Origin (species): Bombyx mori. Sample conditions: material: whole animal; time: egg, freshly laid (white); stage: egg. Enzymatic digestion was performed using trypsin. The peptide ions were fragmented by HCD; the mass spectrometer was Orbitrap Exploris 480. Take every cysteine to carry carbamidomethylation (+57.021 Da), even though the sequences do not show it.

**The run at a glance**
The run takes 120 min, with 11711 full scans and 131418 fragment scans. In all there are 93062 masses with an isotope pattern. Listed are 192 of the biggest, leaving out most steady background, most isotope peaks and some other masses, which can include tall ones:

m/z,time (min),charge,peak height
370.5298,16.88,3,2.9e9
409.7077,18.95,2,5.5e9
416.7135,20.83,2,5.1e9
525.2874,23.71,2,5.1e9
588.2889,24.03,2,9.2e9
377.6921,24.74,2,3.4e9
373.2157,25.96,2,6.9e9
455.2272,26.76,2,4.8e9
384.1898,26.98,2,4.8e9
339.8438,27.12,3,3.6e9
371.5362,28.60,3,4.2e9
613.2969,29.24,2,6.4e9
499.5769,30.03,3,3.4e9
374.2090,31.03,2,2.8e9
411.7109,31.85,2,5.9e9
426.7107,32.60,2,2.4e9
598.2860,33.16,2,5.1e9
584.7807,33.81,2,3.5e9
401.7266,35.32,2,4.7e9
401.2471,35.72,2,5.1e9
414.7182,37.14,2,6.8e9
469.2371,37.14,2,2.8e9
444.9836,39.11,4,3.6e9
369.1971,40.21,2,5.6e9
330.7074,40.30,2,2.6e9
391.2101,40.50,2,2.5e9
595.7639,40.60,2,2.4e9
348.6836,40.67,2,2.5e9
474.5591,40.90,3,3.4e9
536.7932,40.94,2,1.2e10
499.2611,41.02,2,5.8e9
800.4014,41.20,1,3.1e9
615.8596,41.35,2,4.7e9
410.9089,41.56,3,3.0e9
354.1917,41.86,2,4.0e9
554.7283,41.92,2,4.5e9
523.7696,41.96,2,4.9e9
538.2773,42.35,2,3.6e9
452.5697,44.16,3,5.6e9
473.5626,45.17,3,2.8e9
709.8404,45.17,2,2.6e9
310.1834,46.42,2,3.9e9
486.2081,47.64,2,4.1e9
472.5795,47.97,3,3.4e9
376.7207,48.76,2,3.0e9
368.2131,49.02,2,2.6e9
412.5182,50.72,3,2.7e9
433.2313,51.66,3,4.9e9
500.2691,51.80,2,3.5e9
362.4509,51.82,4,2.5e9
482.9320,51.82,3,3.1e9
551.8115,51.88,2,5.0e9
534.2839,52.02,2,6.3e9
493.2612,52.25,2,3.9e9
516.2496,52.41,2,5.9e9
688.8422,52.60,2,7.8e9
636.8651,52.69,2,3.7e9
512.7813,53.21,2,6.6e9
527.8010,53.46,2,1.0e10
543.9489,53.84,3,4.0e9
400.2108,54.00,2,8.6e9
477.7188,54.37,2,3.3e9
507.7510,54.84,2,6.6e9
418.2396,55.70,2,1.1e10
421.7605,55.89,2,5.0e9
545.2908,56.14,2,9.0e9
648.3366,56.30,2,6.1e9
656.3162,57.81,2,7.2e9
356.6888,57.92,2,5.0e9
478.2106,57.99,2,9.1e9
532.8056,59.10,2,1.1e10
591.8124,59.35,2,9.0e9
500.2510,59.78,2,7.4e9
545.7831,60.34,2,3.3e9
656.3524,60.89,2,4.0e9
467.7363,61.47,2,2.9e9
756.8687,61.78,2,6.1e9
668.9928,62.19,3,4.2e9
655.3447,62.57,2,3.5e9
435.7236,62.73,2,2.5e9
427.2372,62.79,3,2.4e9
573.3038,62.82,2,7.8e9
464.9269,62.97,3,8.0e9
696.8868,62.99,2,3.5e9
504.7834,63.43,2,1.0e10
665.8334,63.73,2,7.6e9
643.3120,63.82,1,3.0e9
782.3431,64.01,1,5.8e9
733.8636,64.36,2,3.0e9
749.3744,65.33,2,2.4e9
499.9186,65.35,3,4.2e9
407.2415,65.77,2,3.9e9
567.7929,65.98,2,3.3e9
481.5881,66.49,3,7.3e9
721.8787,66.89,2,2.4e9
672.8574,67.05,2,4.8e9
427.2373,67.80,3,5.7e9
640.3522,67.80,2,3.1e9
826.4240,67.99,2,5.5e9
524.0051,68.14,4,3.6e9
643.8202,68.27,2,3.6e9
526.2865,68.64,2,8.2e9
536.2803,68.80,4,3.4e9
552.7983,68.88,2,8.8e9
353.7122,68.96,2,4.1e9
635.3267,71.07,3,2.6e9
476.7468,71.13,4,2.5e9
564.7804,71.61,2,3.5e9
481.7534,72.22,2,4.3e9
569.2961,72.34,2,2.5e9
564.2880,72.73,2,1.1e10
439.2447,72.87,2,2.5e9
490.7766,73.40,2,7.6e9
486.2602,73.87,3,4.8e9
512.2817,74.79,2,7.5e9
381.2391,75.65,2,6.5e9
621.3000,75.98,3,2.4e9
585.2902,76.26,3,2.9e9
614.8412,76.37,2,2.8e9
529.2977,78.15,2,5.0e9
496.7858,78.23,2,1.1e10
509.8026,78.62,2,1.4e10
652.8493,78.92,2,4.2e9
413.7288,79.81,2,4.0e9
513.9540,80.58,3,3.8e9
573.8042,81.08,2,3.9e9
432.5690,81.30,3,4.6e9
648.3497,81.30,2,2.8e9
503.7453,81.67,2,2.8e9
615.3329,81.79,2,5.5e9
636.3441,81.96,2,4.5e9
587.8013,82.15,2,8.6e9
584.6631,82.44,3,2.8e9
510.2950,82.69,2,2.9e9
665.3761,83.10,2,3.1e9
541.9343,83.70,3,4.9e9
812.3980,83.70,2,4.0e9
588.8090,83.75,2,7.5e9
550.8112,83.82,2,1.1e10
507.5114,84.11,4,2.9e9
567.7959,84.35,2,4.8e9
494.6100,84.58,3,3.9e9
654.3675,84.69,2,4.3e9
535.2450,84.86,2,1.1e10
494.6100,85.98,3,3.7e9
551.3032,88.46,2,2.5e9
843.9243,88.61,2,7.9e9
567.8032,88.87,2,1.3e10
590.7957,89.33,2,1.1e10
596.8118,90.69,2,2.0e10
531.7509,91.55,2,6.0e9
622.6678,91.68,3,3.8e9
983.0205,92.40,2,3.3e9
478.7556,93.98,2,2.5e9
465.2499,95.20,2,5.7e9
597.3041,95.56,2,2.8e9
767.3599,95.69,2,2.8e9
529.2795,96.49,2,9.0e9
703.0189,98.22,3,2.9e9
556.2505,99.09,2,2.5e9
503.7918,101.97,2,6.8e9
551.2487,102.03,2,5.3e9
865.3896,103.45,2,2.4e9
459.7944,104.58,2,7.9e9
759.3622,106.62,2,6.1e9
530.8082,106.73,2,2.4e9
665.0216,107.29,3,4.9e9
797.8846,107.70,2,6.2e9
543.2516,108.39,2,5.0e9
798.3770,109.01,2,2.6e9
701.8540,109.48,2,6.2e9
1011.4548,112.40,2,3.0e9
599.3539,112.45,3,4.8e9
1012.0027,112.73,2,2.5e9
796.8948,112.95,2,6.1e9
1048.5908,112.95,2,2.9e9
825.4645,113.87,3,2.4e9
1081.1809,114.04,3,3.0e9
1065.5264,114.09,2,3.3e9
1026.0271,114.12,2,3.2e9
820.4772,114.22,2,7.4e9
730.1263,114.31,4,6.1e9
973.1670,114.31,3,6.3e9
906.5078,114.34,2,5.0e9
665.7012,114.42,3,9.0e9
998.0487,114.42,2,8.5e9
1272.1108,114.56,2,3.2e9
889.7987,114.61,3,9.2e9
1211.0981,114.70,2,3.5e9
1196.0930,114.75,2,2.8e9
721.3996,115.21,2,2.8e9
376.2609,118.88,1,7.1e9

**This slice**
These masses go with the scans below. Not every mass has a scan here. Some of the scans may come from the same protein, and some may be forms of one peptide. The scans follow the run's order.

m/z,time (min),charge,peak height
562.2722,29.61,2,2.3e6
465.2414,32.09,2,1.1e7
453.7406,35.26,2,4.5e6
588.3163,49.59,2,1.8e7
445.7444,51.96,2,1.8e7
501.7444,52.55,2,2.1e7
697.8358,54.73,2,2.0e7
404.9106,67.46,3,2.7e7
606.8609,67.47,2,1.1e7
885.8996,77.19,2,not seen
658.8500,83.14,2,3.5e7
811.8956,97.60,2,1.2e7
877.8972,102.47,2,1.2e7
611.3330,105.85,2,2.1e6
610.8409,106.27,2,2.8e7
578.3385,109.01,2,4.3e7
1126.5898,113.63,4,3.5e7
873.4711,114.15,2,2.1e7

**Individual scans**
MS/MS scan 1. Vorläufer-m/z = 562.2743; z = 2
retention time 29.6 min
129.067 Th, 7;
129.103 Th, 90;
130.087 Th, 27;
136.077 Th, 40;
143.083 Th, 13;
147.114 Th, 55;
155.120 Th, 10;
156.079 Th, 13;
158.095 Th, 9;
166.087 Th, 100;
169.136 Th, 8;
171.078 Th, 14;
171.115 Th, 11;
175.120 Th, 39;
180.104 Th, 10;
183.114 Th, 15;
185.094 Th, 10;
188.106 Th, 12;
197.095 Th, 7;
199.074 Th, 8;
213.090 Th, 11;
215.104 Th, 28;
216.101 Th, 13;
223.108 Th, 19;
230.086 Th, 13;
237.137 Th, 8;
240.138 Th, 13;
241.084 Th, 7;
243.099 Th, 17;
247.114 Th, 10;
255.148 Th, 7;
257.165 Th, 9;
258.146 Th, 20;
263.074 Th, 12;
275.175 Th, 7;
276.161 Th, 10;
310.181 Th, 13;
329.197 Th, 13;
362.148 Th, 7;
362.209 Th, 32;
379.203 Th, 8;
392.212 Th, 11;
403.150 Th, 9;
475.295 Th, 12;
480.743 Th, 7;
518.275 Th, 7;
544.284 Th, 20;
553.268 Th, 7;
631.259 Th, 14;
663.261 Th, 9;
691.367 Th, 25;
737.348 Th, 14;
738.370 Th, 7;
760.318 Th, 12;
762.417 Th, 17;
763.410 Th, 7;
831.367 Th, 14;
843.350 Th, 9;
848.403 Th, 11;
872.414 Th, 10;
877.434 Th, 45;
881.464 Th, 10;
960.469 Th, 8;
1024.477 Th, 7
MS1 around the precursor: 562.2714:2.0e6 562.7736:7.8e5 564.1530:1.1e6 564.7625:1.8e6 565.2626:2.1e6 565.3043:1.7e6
Peptide call: VM(ox)DASEISQK
Assignment confidence: firm, 99%
Alternative assignments: none
Assigned peaks: {"129.103": "y(1)-H2O", "130.087": "y(1)-NH3", "147.114": "y(1)", "183.114": "b(2)-CH4SO", "247.114": "b(2)", "257.165": "y(2)-H2O", "258.146": "y(2)-NH3", "275.175": "y(2)", "362.148": "b(3)", "362.209": "y(3)", "403.150": "internal DASE", "475.295": "y(4)", "553.268": "prec-H2O 2+", "631.259": "b(6)-H2O", "691.367": "y(6)", "762.417": "y(7)", "831.367": "b(8)-H2O", "877.434": "y(8)", "960.469": "y(9)-CH4SO", "1024.477": "y(9)"}

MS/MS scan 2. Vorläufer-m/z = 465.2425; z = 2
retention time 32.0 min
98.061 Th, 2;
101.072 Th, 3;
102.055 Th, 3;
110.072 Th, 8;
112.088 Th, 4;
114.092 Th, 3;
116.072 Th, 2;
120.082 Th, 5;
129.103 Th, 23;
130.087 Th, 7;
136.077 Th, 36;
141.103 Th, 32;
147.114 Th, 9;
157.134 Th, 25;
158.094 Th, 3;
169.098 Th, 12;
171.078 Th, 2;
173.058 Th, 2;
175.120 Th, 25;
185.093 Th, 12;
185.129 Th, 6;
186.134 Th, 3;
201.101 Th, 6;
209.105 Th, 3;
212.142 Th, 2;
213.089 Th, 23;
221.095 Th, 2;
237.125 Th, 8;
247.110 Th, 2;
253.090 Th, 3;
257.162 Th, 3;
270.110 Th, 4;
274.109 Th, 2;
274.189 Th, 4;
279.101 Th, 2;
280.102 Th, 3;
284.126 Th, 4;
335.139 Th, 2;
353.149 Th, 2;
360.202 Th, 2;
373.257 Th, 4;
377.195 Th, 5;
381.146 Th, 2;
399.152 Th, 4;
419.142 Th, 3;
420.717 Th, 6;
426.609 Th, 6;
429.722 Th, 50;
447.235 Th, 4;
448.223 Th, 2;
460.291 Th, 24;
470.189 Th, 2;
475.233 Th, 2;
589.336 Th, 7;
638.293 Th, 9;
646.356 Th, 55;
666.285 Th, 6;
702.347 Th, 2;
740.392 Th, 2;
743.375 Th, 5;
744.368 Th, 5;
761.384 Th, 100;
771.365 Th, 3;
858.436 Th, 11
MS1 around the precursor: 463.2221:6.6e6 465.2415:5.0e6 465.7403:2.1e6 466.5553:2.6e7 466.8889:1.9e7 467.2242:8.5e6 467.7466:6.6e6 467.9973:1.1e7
Peptide call: APDGESVVR
Assignment confidence: firm, 99%
Alternative assignments: none
Assigned peaks: {"102.055": "E immonium", "112.088": "R-NH3 immonium", "141.103": "a(2)", "158.094": "y(1)-NH3", "169.098": "b(2)", "173.058": "internal DG", "175.120": "y(1)", "185.093": "internal PD-CO", "213.089": "internal PD", "257.162": "y(2)-NH3", "270.110": "internal PDG", "274.189": "y(2)", "284.126": "b(3)", "373.257": "y(3)", "399.152": "internal PDGE", "420.717": "y(8)-H2O 2+", "429.722": "y(8) 2+", "460.291": "y(4)", "470.189": "b(5)", "589.336": "y(5)", "646.356": "y(6)", "743.375": "y(7)-H2O", "761.384": "y(7)", "858.436": "y(8)"}

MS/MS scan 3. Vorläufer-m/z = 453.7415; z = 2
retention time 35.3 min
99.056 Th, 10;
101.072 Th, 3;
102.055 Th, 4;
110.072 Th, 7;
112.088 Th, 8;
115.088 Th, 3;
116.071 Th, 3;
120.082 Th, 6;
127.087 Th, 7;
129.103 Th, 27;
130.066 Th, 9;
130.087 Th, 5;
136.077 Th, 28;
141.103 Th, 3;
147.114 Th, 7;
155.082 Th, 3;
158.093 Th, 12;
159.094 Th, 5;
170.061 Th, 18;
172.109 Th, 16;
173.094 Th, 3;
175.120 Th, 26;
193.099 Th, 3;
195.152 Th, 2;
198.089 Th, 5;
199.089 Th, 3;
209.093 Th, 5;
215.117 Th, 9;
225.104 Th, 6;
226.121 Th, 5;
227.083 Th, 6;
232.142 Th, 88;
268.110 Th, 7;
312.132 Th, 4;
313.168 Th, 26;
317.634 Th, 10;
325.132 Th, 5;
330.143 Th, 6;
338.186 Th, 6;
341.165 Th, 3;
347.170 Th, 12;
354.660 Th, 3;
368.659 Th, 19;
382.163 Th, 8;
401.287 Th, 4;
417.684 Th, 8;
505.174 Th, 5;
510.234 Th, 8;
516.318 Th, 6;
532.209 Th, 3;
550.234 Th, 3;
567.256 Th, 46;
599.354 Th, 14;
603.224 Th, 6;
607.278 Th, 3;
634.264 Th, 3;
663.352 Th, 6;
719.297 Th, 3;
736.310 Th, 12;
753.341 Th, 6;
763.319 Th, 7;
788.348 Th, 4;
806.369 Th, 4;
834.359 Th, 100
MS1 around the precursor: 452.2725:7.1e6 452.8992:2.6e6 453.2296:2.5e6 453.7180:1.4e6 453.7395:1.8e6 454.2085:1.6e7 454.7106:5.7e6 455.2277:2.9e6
Peptide call: DKM(ox)DLLR
Assignment confidence: good, 90%
Alternative assignments: none
Assigned peaks: {"112.088": "R-NH3 immonium", "158.093": "y(1)-NH3", "175.120": "y(1)", "226.121": "b(2)-H2O", "401.287": "y(3)", "516.318": "y(4)", "599.354": "y(5)-CH4SO", "663.352": "y(5)"}

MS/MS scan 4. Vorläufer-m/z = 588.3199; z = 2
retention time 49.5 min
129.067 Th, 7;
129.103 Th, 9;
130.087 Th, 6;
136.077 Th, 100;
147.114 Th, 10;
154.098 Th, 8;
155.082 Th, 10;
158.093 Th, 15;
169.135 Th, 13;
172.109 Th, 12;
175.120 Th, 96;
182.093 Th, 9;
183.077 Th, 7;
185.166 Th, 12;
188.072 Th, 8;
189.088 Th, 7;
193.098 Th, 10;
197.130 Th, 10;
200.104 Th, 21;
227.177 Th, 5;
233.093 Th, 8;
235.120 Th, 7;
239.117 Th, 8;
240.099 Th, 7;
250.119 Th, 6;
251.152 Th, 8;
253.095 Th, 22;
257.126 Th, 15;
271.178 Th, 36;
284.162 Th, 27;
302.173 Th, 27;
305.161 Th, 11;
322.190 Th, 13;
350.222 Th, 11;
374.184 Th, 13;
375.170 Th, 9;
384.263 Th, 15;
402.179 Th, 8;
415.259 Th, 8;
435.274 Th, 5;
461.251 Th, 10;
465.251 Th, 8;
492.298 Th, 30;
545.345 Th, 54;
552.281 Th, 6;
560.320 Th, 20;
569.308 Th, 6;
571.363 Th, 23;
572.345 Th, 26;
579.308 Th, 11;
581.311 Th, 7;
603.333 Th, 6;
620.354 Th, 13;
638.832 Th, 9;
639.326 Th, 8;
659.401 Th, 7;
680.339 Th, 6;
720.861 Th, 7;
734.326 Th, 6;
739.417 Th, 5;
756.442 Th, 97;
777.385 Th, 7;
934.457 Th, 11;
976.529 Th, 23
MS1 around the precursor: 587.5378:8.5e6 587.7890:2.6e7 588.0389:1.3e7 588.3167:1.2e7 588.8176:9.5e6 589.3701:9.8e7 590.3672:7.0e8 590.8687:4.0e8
Peptide call: QAGYPVVTANR
Assignment confidence: good, 90%
Alternative assignments: none
Assigned peaks: {"129.067": "internal AG", "136.077": "Y immonium", "158.093": "y(1)-NH3", "169.135": "internal PV-CO", "172.109": "a(2)", "175.120": "y(1)", "182.093": "b(2)-H2O", "183.077": "b(2)-NH3", "197.130": "internal PV", "200.104": "b(2)", "239.117": "b(3)-H2O", "240.099": "b(3)-NH3", "257.126": "b(3)", "402.179": "b(4)-H2O", "461.251": "y(4)", "560.320": "y(5)", "579.308": "prec-H2O 2+", "739.417": "y(7)-NH3", "756.442": "y(7)", "976.529": "y(9)"}
Likely also present: VIHDSQNNYDREQQQGLFR (4+), giving y(2) 322.190, b(3) 350.222, y(3) 435.274, b(4) 465.251, y(4) 492.298, b(5) 552.281, y(5) 620.354, b(6) 680.339

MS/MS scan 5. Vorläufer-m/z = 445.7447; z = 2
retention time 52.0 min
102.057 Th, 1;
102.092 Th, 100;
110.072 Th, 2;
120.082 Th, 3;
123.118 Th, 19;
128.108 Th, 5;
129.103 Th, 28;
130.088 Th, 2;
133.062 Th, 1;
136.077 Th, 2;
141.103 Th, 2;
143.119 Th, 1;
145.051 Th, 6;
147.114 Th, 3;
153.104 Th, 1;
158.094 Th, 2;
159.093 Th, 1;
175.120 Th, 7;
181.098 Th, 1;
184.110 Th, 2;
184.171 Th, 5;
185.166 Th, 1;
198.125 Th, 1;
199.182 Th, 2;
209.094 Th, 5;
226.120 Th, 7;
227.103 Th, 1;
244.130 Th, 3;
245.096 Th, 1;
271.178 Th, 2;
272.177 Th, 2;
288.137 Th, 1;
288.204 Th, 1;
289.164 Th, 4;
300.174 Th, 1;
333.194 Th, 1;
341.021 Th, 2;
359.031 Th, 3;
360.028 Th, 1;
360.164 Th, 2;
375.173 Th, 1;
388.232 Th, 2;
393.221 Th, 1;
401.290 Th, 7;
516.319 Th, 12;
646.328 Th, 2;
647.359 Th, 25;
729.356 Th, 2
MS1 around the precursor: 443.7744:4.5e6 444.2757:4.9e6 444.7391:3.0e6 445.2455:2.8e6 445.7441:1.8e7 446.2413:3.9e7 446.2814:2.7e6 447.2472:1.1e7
Compared with scan 3, the neutral mass is about 15.99 Da lighter. Shared peaks include that scan's y(1), y(3) and y(4). Moved by the same mass: that scan's y(5) to 647.359.
Peptide call: DKMDLLR
Assignment confidence: firm, 99%
Alternative assignments: none
Assigned peaks: {"158.094": "y(1)-NH3", "175.120": "y(1)", "226.120": "b(2)-H2O", "227.103": "b(2)-NH3", "244.130": "b(2)", "271.178": "y(2)-NH3", "288.204": "y(2)", "360.164": "internal MDL", "375.173": "b(3)", "388.232": "y(6) 2+", "401.290": "y(3)", "516.319": "y(4)", "647.359": "y(5)"}

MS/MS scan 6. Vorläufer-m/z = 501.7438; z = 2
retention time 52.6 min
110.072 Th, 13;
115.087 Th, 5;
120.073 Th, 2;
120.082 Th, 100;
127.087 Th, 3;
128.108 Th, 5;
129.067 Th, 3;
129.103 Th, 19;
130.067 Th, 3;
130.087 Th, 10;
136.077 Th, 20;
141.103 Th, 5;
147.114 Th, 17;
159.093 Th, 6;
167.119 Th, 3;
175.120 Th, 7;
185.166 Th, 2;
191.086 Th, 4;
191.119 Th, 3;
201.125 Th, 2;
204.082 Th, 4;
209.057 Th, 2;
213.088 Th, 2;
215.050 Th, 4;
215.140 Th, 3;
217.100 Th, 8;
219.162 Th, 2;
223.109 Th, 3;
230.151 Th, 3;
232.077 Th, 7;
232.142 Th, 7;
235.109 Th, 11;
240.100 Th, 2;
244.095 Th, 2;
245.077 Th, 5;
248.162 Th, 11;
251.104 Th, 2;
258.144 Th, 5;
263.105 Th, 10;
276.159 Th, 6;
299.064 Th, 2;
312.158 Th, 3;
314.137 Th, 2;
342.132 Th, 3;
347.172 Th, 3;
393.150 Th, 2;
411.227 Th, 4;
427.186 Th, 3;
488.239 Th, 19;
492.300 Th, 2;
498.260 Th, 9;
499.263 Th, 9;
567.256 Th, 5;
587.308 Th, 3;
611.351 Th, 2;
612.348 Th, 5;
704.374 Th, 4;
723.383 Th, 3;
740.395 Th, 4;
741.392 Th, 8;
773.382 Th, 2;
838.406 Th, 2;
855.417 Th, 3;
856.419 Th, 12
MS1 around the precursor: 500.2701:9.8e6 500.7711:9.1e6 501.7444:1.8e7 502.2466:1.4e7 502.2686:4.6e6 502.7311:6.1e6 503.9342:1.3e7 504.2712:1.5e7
Peptide call: FDEISYTK
Assignment confidence: firm, 99%
Alternative assignments: none
Assigned peaks: {"120.082": "F immonium", "129.103": "y(1)-H2O", "130.087": "y(1)-NH3", "136.077": "Y immonium", "147.114": "y(1)", "201.125": "internal IS", "223.109": "internal SY-CO", "230.151": "y(2)-H2O", "235.109": "a(2)", "245.077": "internal DE", "248.162": "y(2)", "251.104": "internal SY", "263.105": "b(2)", "411.227": "y(3)", "498.260": "y(4)", "611.351": "y(5)", "740.395": "y(6)", "855.417": "y(7)"}

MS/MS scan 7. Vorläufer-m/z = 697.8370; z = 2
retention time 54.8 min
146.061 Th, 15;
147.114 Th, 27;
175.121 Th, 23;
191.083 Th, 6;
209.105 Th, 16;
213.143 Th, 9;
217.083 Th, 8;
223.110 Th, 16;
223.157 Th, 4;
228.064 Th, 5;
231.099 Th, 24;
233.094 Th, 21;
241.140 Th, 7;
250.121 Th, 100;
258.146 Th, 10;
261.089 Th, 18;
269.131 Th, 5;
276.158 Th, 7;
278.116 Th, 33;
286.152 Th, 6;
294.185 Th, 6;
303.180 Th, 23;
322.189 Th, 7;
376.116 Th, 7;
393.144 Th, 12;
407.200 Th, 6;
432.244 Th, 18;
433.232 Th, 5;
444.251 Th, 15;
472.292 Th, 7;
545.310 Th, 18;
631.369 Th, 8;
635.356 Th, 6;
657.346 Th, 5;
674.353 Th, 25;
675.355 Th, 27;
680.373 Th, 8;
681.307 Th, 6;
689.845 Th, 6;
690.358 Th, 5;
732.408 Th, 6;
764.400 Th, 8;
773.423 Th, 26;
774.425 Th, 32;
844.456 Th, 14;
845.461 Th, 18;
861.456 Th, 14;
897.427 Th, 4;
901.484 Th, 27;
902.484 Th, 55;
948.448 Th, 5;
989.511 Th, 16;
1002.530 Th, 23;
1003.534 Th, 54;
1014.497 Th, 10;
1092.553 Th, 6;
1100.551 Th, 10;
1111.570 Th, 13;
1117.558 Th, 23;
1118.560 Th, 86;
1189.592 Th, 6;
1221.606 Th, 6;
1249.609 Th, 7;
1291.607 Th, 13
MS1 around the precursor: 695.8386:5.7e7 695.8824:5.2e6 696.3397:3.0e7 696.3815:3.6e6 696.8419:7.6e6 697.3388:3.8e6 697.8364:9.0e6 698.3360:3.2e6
Peptide call: NYDTGAVEIEQR
Assignment confidence: firm, 99%
Alternative assignments: none
Assigned peaks: {"175.121": "y(1)", "250.121": "a(2)", "261.089": "b(2)-NH3", "278.116": "b(2)", "286.152": "y(2)-NH3", "303.180": "y(2)", "376.116": "b(3)-NH3", "393.144": "b(3)", "545.310": "y(4)", "674.353": "y(5)", "773.423": "y(6)", "844.456": "y(7)", "901.484": "y(8)", "1002.530": "y(9)", "1117.558": "y(10)"}

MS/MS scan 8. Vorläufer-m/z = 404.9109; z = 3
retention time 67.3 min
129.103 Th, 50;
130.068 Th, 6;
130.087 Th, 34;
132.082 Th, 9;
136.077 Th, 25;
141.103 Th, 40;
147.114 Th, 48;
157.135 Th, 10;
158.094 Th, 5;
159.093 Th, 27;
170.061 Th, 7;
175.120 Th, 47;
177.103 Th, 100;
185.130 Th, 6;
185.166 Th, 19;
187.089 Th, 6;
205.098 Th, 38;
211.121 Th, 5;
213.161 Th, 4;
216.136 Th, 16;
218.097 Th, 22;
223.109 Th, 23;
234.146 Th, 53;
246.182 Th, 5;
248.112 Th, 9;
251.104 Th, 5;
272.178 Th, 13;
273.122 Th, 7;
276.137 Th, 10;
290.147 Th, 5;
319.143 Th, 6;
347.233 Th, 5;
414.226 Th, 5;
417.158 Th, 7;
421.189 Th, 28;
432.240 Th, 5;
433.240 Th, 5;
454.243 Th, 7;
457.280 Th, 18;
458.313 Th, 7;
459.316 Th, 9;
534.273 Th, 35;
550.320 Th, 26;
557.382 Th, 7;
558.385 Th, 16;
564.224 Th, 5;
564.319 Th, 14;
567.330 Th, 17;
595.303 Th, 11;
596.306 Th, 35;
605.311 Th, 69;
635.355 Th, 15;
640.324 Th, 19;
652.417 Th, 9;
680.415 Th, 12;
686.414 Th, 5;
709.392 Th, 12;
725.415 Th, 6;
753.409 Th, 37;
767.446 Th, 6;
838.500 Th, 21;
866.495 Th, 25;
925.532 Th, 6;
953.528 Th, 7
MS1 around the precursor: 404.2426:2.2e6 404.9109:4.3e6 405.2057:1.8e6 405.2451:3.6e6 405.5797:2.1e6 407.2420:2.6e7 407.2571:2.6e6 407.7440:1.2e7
Peptide call: IWARPELISK
Assignment confidence: firm, 99%
Alternative assignments: none
Assigned peaks: {"129.103": "y(1)-H2O", "130.087": "y(1)-NH3", "147.114": "y(1)", "159.093": "W immonium", "216.136": "y(2)-H2O", "234.146": "y(2)", "272.178": "a(2)", "347.233": "y(3)", "414.226": "internal WAR", "454.243": "internal ARPE", "457.280": "y(8) 2+", "550.320": "y(9) 2+", "686.414": "y(6)", "725.415": "a(6)", "753.409": "b(6)", "838.500": "a(7)", "866.495": "b(7)"}

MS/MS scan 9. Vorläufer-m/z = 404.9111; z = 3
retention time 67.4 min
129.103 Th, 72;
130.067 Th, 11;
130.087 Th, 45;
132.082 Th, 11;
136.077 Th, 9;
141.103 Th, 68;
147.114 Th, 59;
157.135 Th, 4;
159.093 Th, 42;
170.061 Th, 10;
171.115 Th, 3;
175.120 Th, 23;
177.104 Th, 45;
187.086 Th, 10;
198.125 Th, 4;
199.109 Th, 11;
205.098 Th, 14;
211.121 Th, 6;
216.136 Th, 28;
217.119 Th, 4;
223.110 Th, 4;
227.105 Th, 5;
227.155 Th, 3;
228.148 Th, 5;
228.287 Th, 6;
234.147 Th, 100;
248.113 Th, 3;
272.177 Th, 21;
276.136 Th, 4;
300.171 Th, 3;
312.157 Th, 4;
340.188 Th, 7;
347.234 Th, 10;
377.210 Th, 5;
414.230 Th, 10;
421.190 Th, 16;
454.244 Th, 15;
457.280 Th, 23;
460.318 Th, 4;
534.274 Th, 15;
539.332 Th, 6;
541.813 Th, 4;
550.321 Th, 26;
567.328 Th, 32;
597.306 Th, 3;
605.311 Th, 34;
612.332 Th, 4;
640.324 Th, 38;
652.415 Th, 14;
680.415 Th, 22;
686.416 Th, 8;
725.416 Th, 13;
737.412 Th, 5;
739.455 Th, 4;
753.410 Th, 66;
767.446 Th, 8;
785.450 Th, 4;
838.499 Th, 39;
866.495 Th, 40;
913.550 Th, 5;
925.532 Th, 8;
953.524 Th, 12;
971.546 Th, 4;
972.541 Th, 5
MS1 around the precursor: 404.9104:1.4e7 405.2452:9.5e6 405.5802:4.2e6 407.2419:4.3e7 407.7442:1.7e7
The same precursor as scan 8 and at about the same time. Shared peaks include that scan's b(6), b(7), y(1), y(2), y(3), y(6), y(8) 2+ and y(9) 2+.
Peptide call: IWARPELISK
Assignment confidence: firm, 99%
Alternative assignments: none
Assigned peaks: {"129.103": "y(1)-H2O", "130.087": "y(1)-NH3", "147.114": "y(1)", "159.093": "W immonium", "199.109": "internal PE-CO", "216.136": "y(2)-H2O", "217.119": "y(2)-NH3", "227.105": "internal PE", "228.148": "internal AR", "234.147": "y(2)", "272.177": "a(2)", "300.171": "b(2)", "340.188": "internal PEL", "347.234": "y(3)", "377.210": "b(6) 2+", "414.230": "internal WAR", "454.244": "internal ARPE", "457.280": "y(8) 2+", "460.318": "y(4)", "541.813": "y(9)-NH3 2+", "550.321": "y(9) 2+", "686.416": "y(6)", "725.416": "a(6)", "753.410": "b(6)", "838.499": "a(7)", "866.495": "b(7)", "913.550": "y(8)"}

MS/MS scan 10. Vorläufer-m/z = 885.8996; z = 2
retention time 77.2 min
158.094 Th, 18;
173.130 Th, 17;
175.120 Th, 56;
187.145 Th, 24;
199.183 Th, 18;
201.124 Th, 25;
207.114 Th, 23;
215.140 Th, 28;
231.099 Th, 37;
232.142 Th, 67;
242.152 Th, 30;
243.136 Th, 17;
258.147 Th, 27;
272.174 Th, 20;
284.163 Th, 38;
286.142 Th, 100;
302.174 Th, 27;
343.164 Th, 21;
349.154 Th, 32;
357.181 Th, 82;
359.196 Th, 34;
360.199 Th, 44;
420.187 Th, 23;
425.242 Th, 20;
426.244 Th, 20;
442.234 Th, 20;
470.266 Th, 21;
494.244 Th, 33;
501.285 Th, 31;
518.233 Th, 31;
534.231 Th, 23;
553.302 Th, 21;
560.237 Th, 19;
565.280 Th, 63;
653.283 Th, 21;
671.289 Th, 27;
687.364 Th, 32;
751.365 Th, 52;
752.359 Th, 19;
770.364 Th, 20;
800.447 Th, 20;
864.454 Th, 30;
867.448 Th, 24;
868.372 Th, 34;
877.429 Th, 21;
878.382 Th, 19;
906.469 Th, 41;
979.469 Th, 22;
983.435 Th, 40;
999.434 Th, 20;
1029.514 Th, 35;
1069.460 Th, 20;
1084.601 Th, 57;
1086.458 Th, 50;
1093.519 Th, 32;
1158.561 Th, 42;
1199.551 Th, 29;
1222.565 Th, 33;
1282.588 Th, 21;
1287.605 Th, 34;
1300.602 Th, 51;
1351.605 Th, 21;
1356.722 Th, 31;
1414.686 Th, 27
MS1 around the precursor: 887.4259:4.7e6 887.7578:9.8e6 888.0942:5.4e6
Peptide call: FSNAEENDLWAAM(ox)TR
Assignment confidence: firm, 99%
Alternative assignments: none
Assigned peaks: {"158.094": "y(1)-NH3", "175.120": "y(1)", "207.114": "a(2)", "343.164": "internal NDL", "349.154": "b(3)", "420.187": "b(4)", "494.244": "y(4)", "501.285": "y(5)-CH4SO", "565.280": "y(5)", "687.364": "y(6)-CH4SO", "751.365": "y(6)", "800.447": "y(7)-CH4SO", "864.454": "y(7)", "979.469": "y(8)", "1029.514": "y(9)-CH4SO", "1093.519": "y(9)", "1158.561": "y(10)-CH4SO", "1222.565": "y(10)", "1287.605": "y(11)-CH4SO", "1351.605": "y(11)"}

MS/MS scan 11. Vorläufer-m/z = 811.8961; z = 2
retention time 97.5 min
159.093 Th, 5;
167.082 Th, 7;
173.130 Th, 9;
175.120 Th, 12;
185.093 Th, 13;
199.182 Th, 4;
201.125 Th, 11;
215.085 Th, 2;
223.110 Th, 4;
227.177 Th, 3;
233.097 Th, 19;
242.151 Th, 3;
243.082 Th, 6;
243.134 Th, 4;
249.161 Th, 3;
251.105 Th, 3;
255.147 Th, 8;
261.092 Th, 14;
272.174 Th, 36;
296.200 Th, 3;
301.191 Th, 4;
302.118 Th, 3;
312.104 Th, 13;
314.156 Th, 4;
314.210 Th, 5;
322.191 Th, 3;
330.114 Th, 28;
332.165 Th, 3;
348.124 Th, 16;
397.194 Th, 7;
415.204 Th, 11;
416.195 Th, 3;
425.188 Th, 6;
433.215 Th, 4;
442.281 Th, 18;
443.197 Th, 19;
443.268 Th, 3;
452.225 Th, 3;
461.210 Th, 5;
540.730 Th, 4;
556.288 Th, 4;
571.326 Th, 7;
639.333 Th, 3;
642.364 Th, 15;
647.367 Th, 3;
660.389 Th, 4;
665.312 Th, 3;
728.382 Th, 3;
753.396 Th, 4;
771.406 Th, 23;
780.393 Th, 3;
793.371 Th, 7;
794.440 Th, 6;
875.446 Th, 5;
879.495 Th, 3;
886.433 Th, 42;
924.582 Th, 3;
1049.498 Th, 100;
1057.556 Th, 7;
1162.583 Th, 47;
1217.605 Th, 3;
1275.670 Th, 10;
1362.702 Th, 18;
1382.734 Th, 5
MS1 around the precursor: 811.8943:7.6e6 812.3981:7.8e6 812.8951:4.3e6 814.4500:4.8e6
Peptide call: EMSLLYDEAEGIPR
Assignment confidence: firm, 99%
Alternative assignments: none
Assigned peaks: {"173.130": "internal SL-CO", "175.120": "y(1)", "199.182": "internal LL-CO", "201.125": "internal SL", "227.177": "internal LL", "233.097": "a(2)", "243.082": "b(2)-H2O", "255.147": "y(2)-NH3", "261.092": "b(2)", "272.174": "y(2)", "296.200": "internal SLL-H2O", "314.156": "internal MSL-H2O", "314.210": "internal SLL", "330.114": "b(3)-H2O", "332.165": "internal MSL", "348.124": "b(3)", "433.215": "a(4)", "442.281": "y(4)", "443.197": "b(4)-H2O", "461.210": "b(4)", "556.288": "b(5)-H2O", "571.326": "y(5)", "642.364": "y(6)", "753.396": "y(7)-H2O", "771.406": "y(7)", "886.433": "y(8)", "1049.498": "y(9)", "1162.583": "y(10)", "1275.670": "y(11)", "1362.702": "y(12)"}

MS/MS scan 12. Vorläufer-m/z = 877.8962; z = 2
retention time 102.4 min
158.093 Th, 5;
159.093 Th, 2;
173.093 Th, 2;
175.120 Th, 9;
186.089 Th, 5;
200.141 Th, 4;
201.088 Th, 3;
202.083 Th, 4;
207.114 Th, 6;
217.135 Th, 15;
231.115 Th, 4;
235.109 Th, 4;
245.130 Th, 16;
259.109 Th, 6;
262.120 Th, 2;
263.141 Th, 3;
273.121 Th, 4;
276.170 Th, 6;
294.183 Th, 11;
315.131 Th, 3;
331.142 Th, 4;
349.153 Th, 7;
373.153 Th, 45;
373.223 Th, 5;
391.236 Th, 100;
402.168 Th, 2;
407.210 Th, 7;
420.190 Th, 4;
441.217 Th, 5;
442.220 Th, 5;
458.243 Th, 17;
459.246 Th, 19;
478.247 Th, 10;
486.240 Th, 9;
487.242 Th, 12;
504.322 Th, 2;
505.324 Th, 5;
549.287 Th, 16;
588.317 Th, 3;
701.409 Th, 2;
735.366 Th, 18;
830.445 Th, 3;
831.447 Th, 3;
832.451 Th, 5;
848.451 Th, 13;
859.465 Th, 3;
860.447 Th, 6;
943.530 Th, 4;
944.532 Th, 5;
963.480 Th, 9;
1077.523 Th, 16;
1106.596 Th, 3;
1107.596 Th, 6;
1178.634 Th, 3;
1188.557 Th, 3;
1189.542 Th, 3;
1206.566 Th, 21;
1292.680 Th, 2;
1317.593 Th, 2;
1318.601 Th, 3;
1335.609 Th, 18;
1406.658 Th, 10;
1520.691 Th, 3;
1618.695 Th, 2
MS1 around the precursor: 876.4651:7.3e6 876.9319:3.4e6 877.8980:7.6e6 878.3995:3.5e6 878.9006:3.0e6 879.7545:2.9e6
Against scan 10, this peptide measures about 16.01 Da lighter. Shared peaks include that scan's b(3), b(4) and y(1). Moved by the same mass: scan 10's y(4) to 478.247, y(6) to 735.366, y(7) to 848.451, y(8) to 963.480, y(9) to 1077.523.
Peptide call: FSNAEENDLWAAMTR
Assignment confidence: firm, 99%
Alternative assignments: none
Assigned peaks: {"158.093": "y(1)-NH3", "159.093": "W immonium", "175.120": "y(1)", "207.114": "a(2)", "235.109": "b(2)", "273.121": "internal SNA", "276.170": "y(2)", "315.131": "internal NAE", "331.142": "b(3)-H2O", "349.153": "b(3)", "402.168": "internal SNAE", "407.210": "y(3)", "420.190": "b(4)", "478.247": "y(4)", "486.240": "internal DLWA", "549.287": "y(5)", "735.366": "y(6)", "830.445": "y(7)-H2O", "848.451": "y(7)", "963.480": "y(8)", "1077.523": "y(9)", "1188.557": "y(10)-H2O", "1189.542": "y(10)-NH3", "1206.566": "y(10)", "1317.593": "y(11)-H2O", "1318.601": "y(11)-H2O isotope", "1335.609": "y(11)", "1406.658": "y(12)", "1520.691": "y(13)"}

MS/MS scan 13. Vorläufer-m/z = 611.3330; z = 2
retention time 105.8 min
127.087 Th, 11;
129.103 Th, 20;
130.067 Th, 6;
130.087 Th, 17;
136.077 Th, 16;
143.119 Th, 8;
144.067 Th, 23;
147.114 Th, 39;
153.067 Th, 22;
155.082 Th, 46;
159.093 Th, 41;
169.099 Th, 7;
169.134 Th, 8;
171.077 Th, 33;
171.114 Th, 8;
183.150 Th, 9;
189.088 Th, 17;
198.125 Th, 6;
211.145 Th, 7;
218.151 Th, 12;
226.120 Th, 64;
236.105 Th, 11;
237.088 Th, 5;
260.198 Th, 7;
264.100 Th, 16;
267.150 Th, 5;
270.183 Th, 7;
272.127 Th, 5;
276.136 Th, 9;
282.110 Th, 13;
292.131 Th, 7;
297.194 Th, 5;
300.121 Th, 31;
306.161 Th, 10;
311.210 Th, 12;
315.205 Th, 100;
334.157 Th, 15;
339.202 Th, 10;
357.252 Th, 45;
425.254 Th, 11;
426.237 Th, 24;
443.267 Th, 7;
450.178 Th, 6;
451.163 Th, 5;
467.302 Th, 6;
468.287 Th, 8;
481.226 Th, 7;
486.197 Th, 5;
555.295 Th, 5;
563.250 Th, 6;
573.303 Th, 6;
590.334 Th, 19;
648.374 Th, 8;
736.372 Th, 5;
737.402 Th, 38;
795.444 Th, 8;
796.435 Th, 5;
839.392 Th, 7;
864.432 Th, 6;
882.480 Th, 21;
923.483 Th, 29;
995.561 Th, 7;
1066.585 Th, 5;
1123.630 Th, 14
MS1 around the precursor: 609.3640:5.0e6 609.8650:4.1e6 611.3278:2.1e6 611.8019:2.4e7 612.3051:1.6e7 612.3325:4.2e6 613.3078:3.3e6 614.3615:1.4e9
Peptide call: GLVIYLN(deam)DWK
Assignment confidence: tentative, 55%
Alternative assignments: LPEKEMSFLK, speculative, 20%
Assigned peaks, assuming the first: {"129.103": "y(1)-H2O", "130.087": "y(1)-NH3", "136.077": "Y immonium", "143.119": "a(2)", "147.114": "y(1)", "159.093": "W immonium", "171.114": "b(2)", "270.183": "b(3)", "563.250": "y(4)", "839.392": "y(6)"}

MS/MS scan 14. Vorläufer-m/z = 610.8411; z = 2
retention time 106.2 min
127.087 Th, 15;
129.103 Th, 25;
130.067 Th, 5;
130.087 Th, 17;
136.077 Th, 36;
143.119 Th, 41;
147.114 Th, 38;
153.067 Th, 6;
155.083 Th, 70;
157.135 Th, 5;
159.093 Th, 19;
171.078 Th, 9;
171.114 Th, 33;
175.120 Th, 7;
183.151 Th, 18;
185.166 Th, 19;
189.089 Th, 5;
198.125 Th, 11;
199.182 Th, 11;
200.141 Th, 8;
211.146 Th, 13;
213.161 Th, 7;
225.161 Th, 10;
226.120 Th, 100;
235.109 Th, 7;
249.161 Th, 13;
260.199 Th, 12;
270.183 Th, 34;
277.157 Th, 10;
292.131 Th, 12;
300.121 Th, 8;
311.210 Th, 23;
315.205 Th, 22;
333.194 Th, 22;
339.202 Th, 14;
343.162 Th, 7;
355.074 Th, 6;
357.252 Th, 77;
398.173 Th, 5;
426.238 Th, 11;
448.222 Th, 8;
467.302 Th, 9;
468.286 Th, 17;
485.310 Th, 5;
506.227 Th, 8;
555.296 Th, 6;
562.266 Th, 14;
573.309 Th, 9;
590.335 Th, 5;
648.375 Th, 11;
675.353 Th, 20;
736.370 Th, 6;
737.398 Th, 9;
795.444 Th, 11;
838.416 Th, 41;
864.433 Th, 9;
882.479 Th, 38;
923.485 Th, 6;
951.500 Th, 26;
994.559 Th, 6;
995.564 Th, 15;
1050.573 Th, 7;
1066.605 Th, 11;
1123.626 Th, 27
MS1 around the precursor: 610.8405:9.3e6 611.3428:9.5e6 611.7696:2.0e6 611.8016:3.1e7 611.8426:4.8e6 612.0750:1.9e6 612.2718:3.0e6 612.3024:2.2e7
Peptide call: GLVIYLNDWK
Assignment confidence: firm, 99%
Alternative assignments: none
Assigned peaks: {"129.103": "y(1)-H2O", "130.087": "y(1)-NH3", "136.077": "Y immonium", "143.119": "a(2)", "147.114": "y(1)", "159.093": "W immonium", "171.114": "b(2)", "270.183": "b(3)", "333.194": "y(2)", "343.162": "internal LND", "448.222": "y(3)", "506.227": "internal YLND", "562.266": "y(4)", "675.353": "y(5)", "838.416": "y(6)", "951.500": "y(7)", "1050.573": "y(8)"}

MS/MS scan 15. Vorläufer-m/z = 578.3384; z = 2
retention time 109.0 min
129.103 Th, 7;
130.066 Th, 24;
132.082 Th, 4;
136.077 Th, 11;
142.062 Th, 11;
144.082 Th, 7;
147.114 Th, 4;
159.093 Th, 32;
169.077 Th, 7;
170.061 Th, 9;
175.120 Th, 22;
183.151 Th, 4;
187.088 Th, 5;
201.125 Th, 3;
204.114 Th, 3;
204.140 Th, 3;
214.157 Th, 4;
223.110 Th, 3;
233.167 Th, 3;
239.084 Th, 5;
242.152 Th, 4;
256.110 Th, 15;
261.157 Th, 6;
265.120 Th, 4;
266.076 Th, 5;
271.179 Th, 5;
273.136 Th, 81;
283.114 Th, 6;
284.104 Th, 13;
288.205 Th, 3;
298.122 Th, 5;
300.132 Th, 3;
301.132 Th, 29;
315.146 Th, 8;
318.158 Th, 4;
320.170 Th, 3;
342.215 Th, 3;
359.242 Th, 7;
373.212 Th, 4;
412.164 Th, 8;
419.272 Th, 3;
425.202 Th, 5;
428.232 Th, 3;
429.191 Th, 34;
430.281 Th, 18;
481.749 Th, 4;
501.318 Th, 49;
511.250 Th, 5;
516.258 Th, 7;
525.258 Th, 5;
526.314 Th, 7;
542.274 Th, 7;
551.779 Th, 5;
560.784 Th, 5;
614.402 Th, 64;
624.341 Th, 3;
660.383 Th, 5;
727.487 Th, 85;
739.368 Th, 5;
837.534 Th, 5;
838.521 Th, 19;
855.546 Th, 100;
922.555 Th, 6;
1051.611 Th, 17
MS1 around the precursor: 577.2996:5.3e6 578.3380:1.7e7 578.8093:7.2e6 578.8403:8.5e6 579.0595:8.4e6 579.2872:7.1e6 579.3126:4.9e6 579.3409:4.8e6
Peptide call: NWQLLAAALR
Assignment confidence: firm, 99%
Alternative assignments: none
Assigned peaks: {"159.093": "W immonium", "175.120": "y(1)", "214.157": "internal QL-CO", "242.152": "internal QL", "271.179": "y(2)-NH3", "273.136": "a(2)", "284.104": "b(2)-NH3", "288.205": "y(2)", "301.132": "b(2)", "315.146": "internal WQ", "342.215": "y(3)-NH3", "359.242": "y(3)", "412.164": "b(3)-NH3", "428.232": "internal WQL", "429.191": "b(3)", "430.281": "y(4)", "501.318": "y(5)", "542.274": "b(4)", "614.402": "y(6)", "727.487": "y(7)", "838.521": "y(8)-NH3", "855.546": "y(8)"}

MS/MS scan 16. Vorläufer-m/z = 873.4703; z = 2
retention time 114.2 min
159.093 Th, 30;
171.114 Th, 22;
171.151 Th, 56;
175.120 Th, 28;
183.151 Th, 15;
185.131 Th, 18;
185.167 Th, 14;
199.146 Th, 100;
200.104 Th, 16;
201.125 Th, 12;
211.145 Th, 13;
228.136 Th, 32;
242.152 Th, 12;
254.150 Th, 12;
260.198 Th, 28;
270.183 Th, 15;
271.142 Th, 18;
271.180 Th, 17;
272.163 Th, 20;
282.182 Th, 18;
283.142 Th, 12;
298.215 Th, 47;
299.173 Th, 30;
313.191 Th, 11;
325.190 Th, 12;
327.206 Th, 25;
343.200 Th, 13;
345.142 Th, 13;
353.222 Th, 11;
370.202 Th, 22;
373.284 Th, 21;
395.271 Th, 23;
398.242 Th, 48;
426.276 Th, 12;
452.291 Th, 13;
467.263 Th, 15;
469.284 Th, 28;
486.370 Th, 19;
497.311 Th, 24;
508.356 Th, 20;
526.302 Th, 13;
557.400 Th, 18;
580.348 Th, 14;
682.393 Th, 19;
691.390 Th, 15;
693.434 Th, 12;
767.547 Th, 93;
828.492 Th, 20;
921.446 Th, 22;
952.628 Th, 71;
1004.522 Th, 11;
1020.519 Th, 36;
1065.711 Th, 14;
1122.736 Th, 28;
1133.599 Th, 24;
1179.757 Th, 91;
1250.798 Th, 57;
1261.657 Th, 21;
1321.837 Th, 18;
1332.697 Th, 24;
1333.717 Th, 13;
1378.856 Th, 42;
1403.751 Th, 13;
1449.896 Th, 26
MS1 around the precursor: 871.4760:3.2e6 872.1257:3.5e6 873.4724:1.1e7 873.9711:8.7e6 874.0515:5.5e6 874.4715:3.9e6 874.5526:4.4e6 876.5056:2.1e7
Peptide call: SAIAAAQLVDDAFNLAR
Assignment confidence: firm, 98%
Alternative assignments: none
Assigned peaks: {"175.120": "y(1)", "254.150": "b(3)-H2O", "272.163": "b(3)", "325.190": "b(4)-H2O", "343.200": "b(4)", "467.263": "b(6)-H2O", "691.390": "y(6)", "921.446": "y(8)", "1020.519": "y(9)", "1133.599": "y(10)", "1261.657": "y(11)", "1332.697": "y(12)", "1403.751": "y(13)"}

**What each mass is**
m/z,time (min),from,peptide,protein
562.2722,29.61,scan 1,VM(ox)DASEISQK,Uncharacterized protein (A0A8R2C9S3)
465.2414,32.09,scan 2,APDGESVVR,Uncharacterized protein (A0A8R2C9S3)
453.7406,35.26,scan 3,DKM(ox)DLLR,Uncharacterized protein (A0A8R2C9S3)
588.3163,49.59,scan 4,QAGYPVVTANR,Uncharacterized protein (A0A8R2C9S3)
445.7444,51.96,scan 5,DKMDLLR,Uncharacterized protein (A0A8R2C9S3)
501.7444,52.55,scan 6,FDEISYTK,Uncharacterized protein (A0A8R2C9S3)
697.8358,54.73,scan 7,NYDTGAVEIEQR,Uncharacterized protein (A0A8R2C9S3)
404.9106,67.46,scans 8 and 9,IWARPELISK,Uncharacterized protein (A0A8R2C9S3)
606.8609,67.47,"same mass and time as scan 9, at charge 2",IWARPELISK,Uncharacterized protein (A0A8R2C9S3)
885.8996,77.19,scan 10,FSNAEENDLWAAM(ox)TR,Uncharacterized protein (A0A8R2C9S3)
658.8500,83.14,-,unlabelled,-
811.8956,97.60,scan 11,EMSLLYDEAEGIPR,Uncharacterized protein (A0A8R2C9S3)
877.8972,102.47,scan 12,FSNAEENDLWAAMTR,Uncharacterized protein (A0A8R2C9S3)
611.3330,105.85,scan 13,GLVIYLN(deam)DWK (uncertain),"Uncharacterized protein (A0A8R2C9S3), if the peptide is right"
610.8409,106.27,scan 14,GLVIYLNDWK,Uncharacterized protein (A0A8R2C9S3)
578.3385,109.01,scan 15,NWQLLAAALR,Uncharacterized protein (A0A8R2C9S3)
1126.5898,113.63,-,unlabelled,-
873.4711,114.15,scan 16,SAIAAAQLVDDAFNLAR,Uncharacterized protein (A0A8R2C9S3)

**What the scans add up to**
- Scans 1, 2, 3, 4, 5, 6, 7, 8, 9, 10, 11, 12, 14, 15 and 16: 12 peptides of Uncharacterized protein (A0A8R2C9S3). These scans cover residues 395-404, 455-468, 529-535, 549-566, 586-610, 617-625, 633-655, 731-740 and 746-762 of its 1095 residues. Scan 13 may belong here too.